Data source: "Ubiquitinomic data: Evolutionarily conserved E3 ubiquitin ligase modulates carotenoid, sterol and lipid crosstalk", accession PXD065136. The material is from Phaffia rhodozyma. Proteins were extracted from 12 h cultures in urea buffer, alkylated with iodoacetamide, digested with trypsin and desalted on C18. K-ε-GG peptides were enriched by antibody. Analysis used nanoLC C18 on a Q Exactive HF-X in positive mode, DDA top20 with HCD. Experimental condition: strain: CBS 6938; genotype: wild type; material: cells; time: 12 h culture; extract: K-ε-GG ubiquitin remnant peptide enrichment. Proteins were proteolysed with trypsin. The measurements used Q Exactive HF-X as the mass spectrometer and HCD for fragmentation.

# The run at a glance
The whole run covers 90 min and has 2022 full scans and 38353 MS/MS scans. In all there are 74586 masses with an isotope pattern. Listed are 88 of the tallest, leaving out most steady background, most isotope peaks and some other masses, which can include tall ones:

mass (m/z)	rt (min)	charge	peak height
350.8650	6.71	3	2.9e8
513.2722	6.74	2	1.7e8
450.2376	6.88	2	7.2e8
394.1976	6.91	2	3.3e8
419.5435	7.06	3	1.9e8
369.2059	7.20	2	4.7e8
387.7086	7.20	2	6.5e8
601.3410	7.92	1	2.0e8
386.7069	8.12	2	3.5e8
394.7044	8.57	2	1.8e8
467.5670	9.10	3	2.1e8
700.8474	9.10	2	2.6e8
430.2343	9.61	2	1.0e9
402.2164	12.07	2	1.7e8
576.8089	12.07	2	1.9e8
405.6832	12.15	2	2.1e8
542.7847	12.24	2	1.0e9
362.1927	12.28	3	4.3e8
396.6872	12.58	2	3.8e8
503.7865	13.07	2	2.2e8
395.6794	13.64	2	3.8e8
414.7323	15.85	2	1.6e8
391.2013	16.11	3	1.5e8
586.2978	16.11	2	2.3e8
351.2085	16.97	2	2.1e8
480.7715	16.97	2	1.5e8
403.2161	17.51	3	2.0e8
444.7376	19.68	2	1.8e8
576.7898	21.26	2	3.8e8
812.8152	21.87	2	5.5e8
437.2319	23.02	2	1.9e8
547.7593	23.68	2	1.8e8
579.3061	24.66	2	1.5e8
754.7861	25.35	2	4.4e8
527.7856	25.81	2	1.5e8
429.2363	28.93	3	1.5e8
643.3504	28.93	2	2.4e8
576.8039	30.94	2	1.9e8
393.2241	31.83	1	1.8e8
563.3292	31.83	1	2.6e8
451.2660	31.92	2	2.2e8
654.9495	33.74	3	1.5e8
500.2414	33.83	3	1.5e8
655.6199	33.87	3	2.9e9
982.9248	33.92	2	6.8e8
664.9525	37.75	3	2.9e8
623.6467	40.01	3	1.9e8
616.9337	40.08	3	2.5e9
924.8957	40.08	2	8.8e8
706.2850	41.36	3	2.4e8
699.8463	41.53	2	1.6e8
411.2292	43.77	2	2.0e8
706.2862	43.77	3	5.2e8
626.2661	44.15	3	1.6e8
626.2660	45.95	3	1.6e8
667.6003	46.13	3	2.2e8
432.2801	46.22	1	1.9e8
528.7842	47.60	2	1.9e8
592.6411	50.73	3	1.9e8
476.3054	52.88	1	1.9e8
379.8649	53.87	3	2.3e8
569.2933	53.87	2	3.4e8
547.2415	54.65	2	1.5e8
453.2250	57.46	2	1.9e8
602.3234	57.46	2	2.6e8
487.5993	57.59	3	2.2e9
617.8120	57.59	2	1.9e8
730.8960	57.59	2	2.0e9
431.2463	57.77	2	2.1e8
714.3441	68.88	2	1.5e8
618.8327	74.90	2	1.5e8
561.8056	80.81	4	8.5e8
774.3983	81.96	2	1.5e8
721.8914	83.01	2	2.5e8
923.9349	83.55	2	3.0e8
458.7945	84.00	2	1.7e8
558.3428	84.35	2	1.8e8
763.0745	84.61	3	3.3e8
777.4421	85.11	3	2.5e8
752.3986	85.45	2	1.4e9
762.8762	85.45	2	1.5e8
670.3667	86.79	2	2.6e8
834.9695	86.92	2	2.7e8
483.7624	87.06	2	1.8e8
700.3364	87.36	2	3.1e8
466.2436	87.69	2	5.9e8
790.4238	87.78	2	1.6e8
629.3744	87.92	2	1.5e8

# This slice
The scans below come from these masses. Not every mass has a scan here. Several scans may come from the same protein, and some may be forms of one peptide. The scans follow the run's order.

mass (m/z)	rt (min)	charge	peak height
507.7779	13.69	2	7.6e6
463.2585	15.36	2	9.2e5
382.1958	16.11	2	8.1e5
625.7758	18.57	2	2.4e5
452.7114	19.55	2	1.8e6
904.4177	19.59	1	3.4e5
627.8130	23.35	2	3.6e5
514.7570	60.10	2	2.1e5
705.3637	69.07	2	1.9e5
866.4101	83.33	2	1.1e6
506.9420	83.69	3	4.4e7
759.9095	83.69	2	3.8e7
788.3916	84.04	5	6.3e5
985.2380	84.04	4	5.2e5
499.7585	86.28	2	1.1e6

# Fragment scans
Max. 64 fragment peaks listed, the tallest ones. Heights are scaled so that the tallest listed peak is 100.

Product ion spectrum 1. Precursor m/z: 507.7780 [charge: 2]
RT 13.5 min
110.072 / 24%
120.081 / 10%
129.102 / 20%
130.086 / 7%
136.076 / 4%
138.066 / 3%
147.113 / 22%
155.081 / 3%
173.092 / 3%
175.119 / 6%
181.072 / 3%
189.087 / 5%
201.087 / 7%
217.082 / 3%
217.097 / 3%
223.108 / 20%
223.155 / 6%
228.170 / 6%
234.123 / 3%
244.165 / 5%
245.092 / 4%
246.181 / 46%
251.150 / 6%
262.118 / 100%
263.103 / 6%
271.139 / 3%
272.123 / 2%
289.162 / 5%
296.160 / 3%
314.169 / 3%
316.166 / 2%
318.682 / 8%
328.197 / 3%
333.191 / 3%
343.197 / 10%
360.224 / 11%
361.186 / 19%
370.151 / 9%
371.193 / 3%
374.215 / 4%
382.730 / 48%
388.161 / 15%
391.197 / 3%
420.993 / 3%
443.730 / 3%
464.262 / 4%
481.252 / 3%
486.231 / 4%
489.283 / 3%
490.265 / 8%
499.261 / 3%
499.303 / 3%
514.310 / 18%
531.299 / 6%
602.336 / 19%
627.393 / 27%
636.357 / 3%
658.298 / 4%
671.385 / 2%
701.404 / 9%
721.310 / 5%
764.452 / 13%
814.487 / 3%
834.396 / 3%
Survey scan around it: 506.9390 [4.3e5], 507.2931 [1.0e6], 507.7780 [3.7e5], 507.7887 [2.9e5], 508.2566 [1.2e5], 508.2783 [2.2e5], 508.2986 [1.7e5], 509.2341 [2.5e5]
Fragment matches:
imm. H: 110.072
y1-H2O: 129.102
y1-NH3: 130.086
imm. Y: 136.076
y1: 147.113
a2: 223.108
y2: 244.165
b3-H2O: 370.151
y6-NH3(2+): 374.215
y6(2+): 382.730
b3: 388.161
y7(2+): 464.262
parent-NH3(2+): 499.261
y4: 514.310
y5: 627.393
y6: 764.452
Peptide call: SYHLNRPK, secure
Protein: 3-hydroxyisobutyryl-CoA hydrolase (A0A0F7SUR0, Phaffia rhodozyma)

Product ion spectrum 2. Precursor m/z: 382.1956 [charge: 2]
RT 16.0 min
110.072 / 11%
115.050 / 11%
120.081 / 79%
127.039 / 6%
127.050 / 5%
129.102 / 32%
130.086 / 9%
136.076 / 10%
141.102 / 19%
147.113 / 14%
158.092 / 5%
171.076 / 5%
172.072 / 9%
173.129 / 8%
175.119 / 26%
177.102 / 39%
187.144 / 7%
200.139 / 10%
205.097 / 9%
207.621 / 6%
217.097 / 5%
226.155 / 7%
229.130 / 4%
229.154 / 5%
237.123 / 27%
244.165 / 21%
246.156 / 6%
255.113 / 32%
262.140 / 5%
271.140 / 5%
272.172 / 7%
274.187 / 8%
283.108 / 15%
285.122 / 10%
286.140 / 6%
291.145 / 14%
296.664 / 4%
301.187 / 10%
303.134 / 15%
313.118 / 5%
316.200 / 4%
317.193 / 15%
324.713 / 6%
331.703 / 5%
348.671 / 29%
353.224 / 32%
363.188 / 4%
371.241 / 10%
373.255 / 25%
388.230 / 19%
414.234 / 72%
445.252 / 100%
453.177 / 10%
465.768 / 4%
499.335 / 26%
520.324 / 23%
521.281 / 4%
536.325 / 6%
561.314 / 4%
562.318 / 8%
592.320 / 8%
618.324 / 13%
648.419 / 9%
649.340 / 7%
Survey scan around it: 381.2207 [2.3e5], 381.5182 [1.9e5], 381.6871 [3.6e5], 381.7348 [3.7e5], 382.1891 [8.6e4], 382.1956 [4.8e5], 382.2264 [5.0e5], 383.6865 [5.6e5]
Fragment matches:
b2: 115.050
imm. F: 120.081
y1-NH3: 158.092
b3: 172.072
y1: 175.119
y2-NH3: 229.130
y2: 246.156
int(GAAA): 271.140
y6(2+): 296.664
y3: 317.193
y4: 388.230
y5: 445.252
y6: 592.320
y7: 649.340
Peptide call: GGGFGAAAR, secure
Protein: GYF domain containing proteins (A0A0F7SRX1, Phaffia rhodozyma)

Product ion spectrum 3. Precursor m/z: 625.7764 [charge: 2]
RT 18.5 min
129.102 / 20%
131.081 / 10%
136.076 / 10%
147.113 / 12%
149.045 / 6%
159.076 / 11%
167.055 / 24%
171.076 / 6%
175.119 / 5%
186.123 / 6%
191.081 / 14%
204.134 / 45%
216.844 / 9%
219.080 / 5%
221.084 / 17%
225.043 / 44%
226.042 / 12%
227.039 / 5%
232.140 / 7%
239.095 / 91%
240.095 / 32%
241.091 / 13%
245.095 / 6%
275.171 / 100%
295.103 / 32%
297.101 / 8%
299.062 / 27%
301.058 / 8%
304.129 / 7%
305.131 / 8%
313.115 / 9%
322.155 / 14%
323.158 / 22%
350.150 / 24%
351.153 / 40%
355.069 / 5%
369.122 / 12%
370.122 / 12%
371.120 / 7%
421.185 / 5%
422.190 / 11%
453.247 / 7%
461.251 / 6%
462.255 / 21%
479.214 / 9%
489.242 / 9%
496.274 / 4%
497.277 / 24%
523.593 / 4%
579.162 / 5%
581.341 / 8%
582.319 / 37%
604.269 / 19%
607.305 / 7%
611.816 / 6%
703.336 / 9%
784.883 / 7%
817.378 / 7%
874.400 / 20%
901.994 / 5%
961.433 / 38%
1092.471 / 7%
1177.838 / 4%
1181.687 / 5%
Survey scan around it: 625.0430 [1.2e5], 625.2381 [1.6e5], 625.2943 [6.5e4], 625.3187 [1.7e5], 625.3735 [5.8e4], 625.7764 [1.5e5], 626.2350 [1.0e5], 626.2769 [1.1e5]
Fragment matches:
a2: 131.081
b2: 159.076
y1: 175.119
y2: 232.140
y4: 489.242
y5: 604.269
y6: 703.336
y7: 817.378
y8: 874.400
y9: 961.433
y10: 1092.471
Peptide call: SAMSGNVDQEGR, probable
Protein: GYF domain containing proteins (A0A0F7SRX1, Phaffia rhodozyma)

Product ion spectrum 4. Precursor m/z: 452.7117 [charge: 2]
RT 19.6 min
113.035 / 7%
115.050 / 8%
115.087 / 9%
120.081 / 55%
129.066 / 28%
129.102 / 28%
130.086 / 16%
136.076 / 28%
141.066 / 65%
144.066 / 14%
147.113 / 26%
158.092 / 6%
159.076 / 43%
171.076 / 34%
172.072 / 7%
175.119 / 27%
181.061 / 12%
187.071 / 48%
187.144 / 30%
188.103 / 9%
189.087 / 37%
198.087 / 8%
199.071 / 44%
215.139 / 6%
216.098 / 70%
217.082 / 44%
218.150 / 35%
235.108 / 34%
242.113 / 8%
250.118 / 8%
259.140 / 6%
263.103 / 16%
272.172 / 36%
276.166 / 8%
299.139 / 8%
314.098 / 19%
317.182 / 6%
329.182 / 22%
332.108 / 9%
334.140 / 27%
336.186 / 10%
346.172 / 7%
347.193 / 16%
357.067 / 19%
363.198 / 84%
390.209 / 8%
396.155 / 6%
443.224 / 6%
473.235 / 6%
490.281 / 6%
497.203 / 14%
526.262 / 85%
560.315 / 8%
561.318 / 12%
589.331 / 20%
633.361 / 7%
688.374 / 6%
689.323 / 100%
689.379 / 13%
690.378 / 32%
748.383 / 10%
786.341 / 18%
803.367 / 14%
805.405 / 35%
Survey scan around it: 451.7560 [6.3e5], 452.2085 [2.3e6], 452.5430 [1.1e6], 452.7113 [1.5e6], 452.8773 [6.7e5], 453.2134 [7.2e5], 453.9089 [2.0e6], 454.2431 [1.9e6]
Fragment matches:
imm. Y: 136.076
y1-NH3: 158.092
y1: 175.119
a2: 188.103
b2-H2O: 198.087
b2-NH3: 199.071
b2: 216.098
y2-NH3: 259.140
y2: 276.166
y3-NH3: 346.172
y3: 363.198
y4: 526.262
y5: 689.323
y6-NH3: 786.341
y6: 803.367
Peptide call: TNYYSTR, secure
Protein: Endoplasmic reticulum junction formation protein lunapark (A0A0F7SMG7, Phaffia rhodozyma)

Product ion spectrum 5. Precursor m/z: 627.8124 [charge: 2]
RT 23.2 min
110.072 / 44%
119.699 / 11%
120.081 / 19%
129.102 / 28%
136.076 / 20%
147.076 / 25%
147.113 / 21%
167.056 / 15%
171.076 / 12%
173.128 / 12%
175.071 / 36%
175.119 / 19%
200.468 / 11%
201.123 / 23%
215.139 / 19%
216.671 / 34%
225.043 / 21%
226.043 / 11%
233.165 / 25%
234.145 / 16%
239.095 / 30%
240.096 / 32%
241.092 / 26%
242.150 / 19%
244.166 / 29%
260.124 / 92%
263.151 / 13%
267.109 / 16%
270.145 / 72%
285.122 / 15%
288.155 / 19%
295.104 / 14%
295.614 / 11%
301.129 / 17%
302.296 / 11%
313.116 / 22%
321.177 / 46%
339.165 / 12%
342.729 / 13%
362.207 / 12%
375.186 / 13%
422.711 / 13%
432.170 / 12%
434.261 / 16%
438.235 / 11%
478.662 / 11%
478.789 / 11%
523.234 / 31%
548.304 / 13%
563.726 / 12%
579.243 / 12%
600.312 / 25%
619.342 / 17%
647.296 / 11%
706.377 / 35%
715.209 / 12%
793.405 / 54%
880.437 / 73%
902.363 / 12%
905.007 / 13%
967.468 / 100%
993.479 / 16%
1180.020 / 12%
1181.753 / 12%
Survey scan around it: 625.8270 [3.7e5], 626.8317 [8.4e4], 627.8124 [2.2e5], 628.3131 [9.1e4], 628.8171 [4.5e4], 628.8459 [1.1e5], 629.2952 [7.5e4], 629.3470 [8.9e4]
Fragment matches:
y1-H2O: 129.102
a2: 147.076
y1: 147.113
b2: 175.071
y2: 234.145
b3-H2O: 270.145
b3: 288.155
y3: 321.177
b4: 375.186
y4: 434.261
y5: 548.304
y6: 619.342
y7: 706.377
y8: 793.405
y9: 880.437
y10: 967.468
Peptide call: SSLSSSSANISSK, secure
Protein: Multidrug resistance-associated protein/mitoxantrone resistance protein, ABC superfamily (A0A0F7SW77, Phaffia rhodozyma)

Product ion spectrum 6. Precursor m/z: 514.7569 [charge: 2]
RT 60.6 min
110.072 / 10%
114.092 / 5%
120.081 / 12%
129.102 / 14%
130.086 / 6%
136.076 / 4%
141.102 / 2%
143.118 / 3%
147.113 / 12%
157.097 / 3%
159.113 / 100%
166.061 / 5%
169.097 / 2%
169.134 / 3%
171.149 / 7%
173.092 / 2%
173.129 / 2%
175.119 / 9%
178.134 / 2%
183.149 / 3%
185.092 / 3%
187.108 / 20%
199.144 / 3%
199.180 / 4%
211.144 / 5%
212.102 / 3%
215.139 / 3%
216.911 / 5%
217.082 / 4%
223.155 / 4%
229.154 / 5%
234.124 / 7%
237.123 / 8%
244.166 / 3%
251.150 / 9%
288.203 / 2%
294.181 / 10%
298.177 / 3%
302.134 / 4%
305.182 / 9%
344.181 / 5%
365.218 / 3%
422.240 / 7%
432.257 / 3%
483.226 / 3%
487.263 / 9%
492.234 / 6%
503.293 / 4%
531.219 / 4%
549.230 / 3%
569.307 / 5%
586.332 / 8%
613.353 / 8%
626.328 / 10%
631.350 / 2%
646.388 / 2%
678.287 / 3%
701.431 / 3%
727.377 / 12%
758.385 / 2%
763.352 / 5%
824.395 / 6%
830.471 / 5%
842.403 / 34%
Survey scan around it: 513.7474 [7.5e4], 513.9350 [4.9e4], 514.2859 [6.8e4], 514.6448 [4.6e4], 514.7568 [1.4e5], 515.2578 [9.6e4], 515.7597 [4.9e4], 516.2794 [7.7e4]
Fragment matches:
imm. F: 120.081
y1-H2O: 129.102
y1-NH3: 130.086
y1: 147.113
a2: 159.113
b2-H2O: 169.097
b2: 187.108
int(DT): 217.082
y2: 294.181
b3: 302.134
y3: 365.218
y4: 422.240
y5: 569.307
y6: 626.328
y7: 727.377
y8-H2O: 824.395
y8: 842.403
Peptide call: SVDTGFGAFK, secure
Protein: GYF domain containing proteins (A0A0F7SRX1, Phaffia rhodozyma)

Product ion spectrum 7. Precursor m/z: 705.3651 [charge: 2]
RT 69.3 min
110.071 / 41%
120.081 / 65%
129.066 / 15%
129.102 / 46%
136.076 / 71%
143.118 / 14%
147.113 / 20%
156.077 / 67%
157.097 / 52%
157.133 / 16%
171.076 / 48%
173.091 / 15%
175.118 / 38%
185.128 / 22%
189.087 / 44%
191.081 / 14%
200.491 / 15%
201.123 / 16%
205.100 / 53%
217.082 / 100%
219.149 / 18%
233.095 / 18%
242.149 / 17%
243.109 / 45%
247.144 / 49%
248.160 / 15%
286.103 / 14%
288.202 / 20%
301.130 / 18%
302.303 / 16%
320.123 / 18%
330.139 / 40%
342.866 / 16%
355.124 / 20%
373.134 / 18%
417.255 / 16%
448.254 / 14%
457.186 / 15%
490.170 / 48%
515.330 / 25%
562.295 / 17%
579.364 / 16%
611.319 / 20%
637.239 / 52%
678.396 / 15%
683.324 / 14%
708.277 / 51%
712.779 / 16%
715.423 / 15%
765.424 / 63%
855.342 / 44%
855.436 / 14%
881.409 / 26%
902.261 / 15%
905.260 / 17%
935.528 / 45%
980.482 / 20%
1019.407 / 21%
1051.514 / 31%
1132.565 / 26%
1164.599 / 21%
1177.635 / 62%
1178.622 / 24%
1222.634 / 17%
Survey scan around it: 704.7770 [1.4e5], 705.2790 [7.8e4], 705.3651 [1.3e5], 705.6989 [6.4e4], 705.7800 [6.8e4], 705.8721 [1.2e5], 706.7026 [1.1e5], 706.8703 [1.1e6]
Fragment matches:
imm. Y: 136.076
y1: 175.118
a2: 205.100
b2: 233.095
int(AGL): 242.149
int(GGGA): 243.109
y2: 288.202
b6-H2O: 457.186
y5: 515.330
y6: 678.396
y7: 765.424
y9: 935.528
y13: 1177.635
Peptide call: TMGGGAGLSYGAVIR, secure
Protein: 3-hydroxyisobutyryl-CoA hydrolase (A0A0F7SUR0, Phaffia rhodozyma)

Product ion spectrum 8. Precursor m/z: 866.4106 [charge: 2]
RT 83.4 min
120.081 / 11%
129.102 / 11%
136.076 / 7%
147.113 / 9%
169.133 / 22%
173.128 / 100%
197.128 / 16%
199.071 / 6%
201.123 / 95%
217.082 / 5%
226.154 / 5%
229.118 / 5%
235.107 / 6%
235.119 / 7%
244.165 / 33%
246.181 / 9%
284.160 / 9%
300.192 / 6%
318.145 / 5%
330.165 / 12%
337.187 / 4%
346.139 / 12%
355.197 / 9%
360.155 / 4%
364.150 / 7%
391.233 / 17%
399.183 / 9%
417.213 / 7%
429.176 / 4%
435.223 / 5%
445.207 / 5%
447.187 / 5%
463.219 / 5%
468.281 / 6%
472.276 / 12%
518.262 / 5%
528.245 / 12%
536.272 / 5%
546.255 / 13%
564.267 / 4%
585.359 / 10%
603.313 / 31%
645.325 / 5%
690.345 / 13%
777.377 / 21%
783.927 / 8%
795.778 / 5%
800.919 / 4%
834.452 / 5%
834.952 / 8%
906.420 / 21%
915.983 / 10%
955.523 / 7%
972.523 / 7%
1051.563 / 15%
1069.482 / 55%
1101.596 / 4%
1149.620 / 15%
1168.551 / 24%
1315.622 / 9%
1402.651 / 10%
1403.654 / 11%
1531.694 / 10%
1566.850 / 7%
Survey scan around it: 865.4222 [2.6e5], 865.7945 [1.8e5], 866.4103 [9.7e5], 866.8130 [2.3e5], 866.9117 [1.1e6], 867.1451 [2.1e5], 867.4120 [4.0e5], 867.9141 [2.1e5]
Fragment matches:
imm. F: 120.081
y1-H2O: 129.102
imm. Y: 136.076
y1: 147.113
a2: 173.128
int(ES-H2O): 199.071
b2: 201.123
int(ES): 217.082
y2-H2O: 226.154
int(VE): 229.118
int(SF): 235.107
y2: 244.165
b3: 330.165
int(ESF-H2O): 346.139
int(PDF): 360.155
int(ESF): 364.150
y3: 391.233
b4-H2O: 399.183
int(SPDF): 447.187
int(VESF): 463.219
a5: 536.272
b5-H2O: 546.255
b5: 564.267
y5: 603.313
b6-H2O: 645.325
y6: 690.345
y7: 777.377
y8: 906.420
y9: 1069.482
y10: 1168.551
y11: 1315.622
y12: 1402.651
y12 isotope: 1403.654
y13: 1531.694
Peptide call: TVESFVYESSPDFPK, secure
Protein: 3-hydroxyisobutyryl-CoA hydrolase (A0A0F7SUR0, Phaffia rhodozyma)

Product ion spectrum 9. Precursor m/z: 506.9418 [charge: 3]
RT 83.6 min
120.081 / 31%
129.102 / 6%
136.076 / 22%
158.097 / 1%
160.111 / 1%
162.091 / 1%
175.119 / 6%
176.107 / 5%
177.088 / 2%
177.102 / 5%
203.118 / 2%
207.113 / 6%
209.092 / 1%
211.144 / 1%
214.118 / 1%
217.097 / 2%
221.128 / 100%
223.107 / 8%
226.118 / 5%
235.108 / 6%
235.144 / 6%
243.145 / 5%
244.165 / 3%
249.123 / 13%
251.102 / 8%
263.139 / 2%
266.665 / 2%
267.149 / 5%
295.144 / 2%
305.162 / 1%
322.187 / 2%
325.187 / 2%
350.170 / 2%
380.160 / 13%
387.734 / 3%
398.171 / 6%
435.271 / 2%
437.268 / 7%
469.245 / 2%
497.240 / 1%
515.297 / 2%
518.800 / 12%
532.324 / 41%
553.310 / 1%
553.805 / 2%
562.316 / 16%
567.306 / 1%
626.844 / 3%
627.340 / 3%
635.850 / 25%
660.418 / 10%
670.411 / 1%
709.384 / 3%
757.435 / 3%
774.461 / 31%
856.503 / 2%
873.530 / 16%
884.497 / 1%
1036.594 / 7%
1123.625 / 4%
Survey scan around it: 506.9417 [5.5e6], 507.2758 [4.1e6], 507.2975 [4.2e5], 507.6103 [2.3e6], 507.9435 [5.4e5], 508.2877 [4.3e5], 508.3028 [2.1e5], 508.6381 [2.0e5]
Fragment matches:
imm. F: 120.081
imm. Y: 136.076
y1: 175.119
int(FS-CO): 207.113
int(PI): 211.144
int(VN): 214.118
int(FS-H2O): 217.097
a2: 221.128
int(SY-CO): 223.107
int(FS): 235.108
int(YV-CO): 235.144
int(NK): 243.145
b2: 249.123
int(SY): 251.102
int(YV): 263.139
y4(2+): 266.665
int(FF-CO): 267.149
int(FF): 295.144
y2-NH3: 305.162
y2: 322.187
int(SYV): 350.170
int(FSY-H2O): 380.160
y6(2+): 387.734
int(FSY): 398.171
y3: 435.271
y7(2+): 437.268
int(FSYV): 497.240
y4-NH3: 515.297
y8(2+): 518.800
y4: 532.324
y9-H2O(2+): 553.310
y9-NH3(2+): 553.805
y9(2+): 562.316
y10-H2O(2+): 626.844
y10-NH3(2+): 627.340
y10(2+): 635.850
y5: 660.418
y11(2+): 709.384
y6-NH3: 757.435
y6: 774.461
y7-NH3: 856.503
y7: 873.530
y8: 1036.594
y9: 1123.625
Peptide call: TFFSYVNKPIFR, secure
Protein: Multidrug resistance-associated protein/mitoxantrone resistance protein, ABC superfamily (A0A0F7SW77, Phaffia rhodozyma)

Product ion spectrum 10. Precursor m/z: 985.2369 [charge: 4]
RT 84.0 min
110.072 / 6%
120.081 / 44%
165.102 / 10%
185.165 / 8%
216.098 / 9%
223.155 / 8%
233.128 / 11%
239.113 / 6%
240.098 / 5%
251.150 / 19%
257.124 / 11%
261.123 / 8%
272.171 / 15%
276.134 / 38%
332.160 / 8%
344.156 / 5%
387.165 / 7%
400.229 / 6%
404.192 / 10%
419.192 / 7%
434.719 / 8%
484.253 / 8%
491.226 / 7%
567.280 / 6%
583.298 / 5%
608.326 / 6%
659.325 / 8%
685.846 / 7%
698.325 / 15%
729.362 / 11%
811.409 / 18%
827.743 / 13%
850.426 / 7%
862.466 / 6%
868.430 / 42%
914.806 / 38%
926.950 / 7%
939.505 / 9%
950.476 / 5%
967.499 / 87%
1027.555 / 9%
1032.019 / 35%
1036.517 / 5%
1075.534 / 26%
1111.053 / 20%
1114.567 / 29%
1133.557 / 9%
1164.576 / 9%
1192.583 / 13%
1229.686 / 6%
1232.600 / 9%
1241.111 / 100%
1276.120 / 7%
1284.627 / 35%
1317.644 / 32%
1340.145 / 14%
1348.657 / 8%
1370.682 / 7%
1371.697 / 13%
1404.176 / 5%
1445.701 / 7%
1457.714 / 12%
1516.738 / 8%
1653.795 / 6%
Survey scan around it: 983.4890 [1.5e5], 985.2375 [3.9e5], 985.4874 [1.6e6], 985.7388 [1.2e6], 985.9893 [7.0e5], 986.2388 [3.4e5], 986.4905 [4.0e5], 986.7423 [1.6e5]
Fragment matches:
imm. H: 110.072
imm. F: 120.081
int(QS): 216.098
a2: 223.155
int(PY-CO): 233.128
b2: 251.150
int(QQ): 257.124
int(PY): 261.123
y2: 272.171
int(FQ): 276.134
int(PYA): 332.160
int(QQS): 344.156
y3: 400.229
int(FQQ): 404.192
int(SPYA): 419.192
b8(2+): 434.719
b9(2+): 484.253
int(FQQS): 491.226
y9(2+): 567.280
b5: 583.298
y5: 608.326
y11(2+): 659.325
b12(2+): 685.846
b6: 698.325
b13(2+): 729.362
b7: 811.409
y22(3+): 827.743
y7: 850.426
b8: 868.430
y16(2+): 926.950
a9: 939.505
b9-NH3: 950.476
b9: 967.499
y18(2+): 1032.019
y19(2+): 1075.534
y20(2+): 1111.053
b10: 1114.567
y9: 1133.557
y21(2+): 1192.583
y22-NH3(2+): 1232.600
y22(2+): 1241.111
y23-NH3(2+): 1276.120
y23(2+): 1284.627
y11: 1317.644
y24-NH3(2+): 1340.145
y24(2+): 1348.657
b12: 1370.682
y25-NH3(2+): 1404.176
y12: 1445.701
b13: 1457.714
y13: 1516.738
y14: 1653.795
Peptide call: HLAFNDLGVFQQSPYASPIAQHAQPSPWNQHAQPR, secure
Protein: GYF domain containing proteins (A0A0F7SRX1, Phaffia rhodozyma)

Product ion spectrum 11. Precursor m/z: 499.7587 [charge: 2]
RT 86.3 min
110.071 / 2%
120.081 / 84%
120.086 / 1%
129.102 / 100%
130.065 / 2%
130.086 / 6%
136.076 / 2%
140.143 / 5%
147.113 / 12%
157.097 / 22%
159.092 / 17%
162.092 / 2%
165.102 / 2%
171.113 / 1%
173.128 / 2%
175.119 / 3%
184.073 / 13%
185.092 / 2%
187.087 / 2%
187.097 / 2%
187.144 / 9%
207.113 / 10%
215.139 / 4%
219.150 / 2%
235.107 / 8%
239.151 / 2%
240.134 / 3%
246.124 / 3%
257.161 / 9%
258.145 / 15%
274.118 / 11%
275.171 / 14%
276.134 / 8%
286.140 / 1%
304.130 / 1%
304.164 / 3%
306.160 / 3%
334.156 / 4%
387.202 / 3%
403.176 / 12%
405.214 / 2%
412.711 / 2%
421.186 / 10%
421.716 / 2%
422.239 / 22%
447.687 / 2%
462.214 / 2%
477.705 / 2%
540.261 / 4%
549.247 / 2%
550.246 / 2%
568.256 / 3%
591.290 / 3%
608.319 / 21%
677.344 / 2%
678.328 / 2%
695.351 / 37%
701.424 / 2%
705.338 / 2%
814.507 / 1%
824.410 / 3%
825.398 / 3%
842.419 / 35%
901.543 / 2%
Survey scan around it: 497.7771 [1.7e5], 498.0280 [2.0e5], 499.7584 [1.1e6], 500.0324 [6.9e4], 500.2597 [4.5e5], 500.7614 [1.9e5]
Fragment matches:
imm. F: 120.081
a2: 129.102
y1-NH3: 130.086
y1: 147.113
b2: 157.097
imm. W: 159.092
int(FS-CO): 207.113
int(FS): 235.107
int(SW-CO): 246.124
y2-H2O: 257.161
y2-NH3: 258.145
int(SW): 274.118
y2: 275.171
int(FQ): 276.134
b3: 304.164
int(WF-CO): 306.160
int(WF): 334.156
int(FSW-H2O): 403.176
y3-NH3: 405.214
y6-H2O(2+): 412.711
int(FSW): 421.186
y6(2+): 421.716
y3: 422.239
int(WFQ): 462.214
int(SWFQ): 549.247
int(FSWF): 568.256
y4-NH3: 591.290
y4: 608.319
y5-H2O: 677.344
y5-NH3: 678.328
y5: 695.351
y6-H2O: 824.410
y6-NH3: 825.398
y6: 842.419
Peptide call: GVFSWFQK, secure
Protein: Endoplasmic reticulum junction formation protein lunapark (A0A0F7SMG7, Phaffia rhodozyma)

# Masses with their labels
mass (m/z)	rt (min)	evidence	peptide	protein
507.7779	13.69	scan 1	SYHLNRPK	3-hydroxyisobutyryl-CoA hydrolase (A0A0F7SUR0)
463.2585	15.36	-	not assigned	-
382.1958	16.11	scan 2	GGGFGAAAR	GYF domain containing proteins (A0A0F7SRX1)
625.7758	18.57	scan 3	SAMSGNVDQEGR	GYF domain containing proteins (A0A0F7SRX1)
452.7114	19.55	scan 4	TNYYSTR	Endoplasmic reticulum junction formation protein lunapark (A0A0F7SMG7)
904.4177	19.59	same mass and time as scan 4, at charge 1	TNYYSTR	Endoplasmic reticulum junction formation protein lunapark (A0A0F7SMG7)
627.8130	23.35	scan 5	SSLSSSSANISSK	Multidrug resistance-associated protein/mitoxantrone resistance protein, ABC superfamily (A0A0F7SW77)
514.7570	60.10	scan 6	SVDTGFGAFK	GYF domain containing proteins (A0A0F7SRX1)
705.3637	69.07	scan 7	TMGGGAGLSYGAVIR	3-hydroxyisobutyryl-CoA hydrolase (A0A0F7SUR0)
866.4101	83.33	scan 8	TVESFVYESSPDFPK	3-hydroxyisobutyryl-CoA hydrolase (A0A0F7SUR0)
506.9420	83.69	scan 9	TFFSYVNKPIFR	Multidrug resistance-associated protein/mitoxantrone resistance protein, ABC superfamily (A0A0F7SW77)
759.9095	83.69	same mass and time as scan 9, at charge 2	TFFSYVNKPIFR	Multidrug resistance-associated protein/mitoxantrone resistance protein, ABC superfamily (A0A0F7SW77)
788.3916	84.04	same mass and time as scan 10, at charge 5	HLAFNDLGVFQQSPYASPIAQHAQPSPWNQHAQPR	GYF domain containing proteins (A0A0F7SRX1)
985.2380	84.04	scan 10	HLAFNDLGVFQQSPYASPIAQHAQPSPWNQHAQPR	GYF domain containing proteins (A0A0F7SRX1)
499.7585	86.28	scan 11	GVFSWFQK	Endoplasmic reticulum junction formation protein lunapark (A0A0F7SMG7)

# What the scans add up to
- Scans 1, 7 and 8: 3 peptides of 3-hydroxyisobutyryl-CoA hydrolase (A0A0F7SUR0, Phaffia rhodozyma). These scans cover residues 67-74, 175-189 and 425-439 of its 581 residues.
- Scans 2, 3, 6 and 10: 4 peptides of GYF domain containing proteins (A0A0F7SRX1, Phaffia rhodozyma). These scans cover residues 327-335, 565-576, 632-666 and 1196-1205 of its 1214 residues.
- Scans 4 and 11: 2 peptides of Endoplasmic reticulum junction formation protein lunapark (A0A0F7SMG7, Phaffia rhodozyma). These scans cover residues 2-9 and 150-156 of its 387 residues.
- Scans 5 and 9: 2 peptides of Multidrug resistance-associated protein/mitoxantrone resistance protein, ABC superfamily (A0A0F7SW77, Phaffia rhodozyma). These scans cover residues 248-260 and 278-289 of its 1772 residues.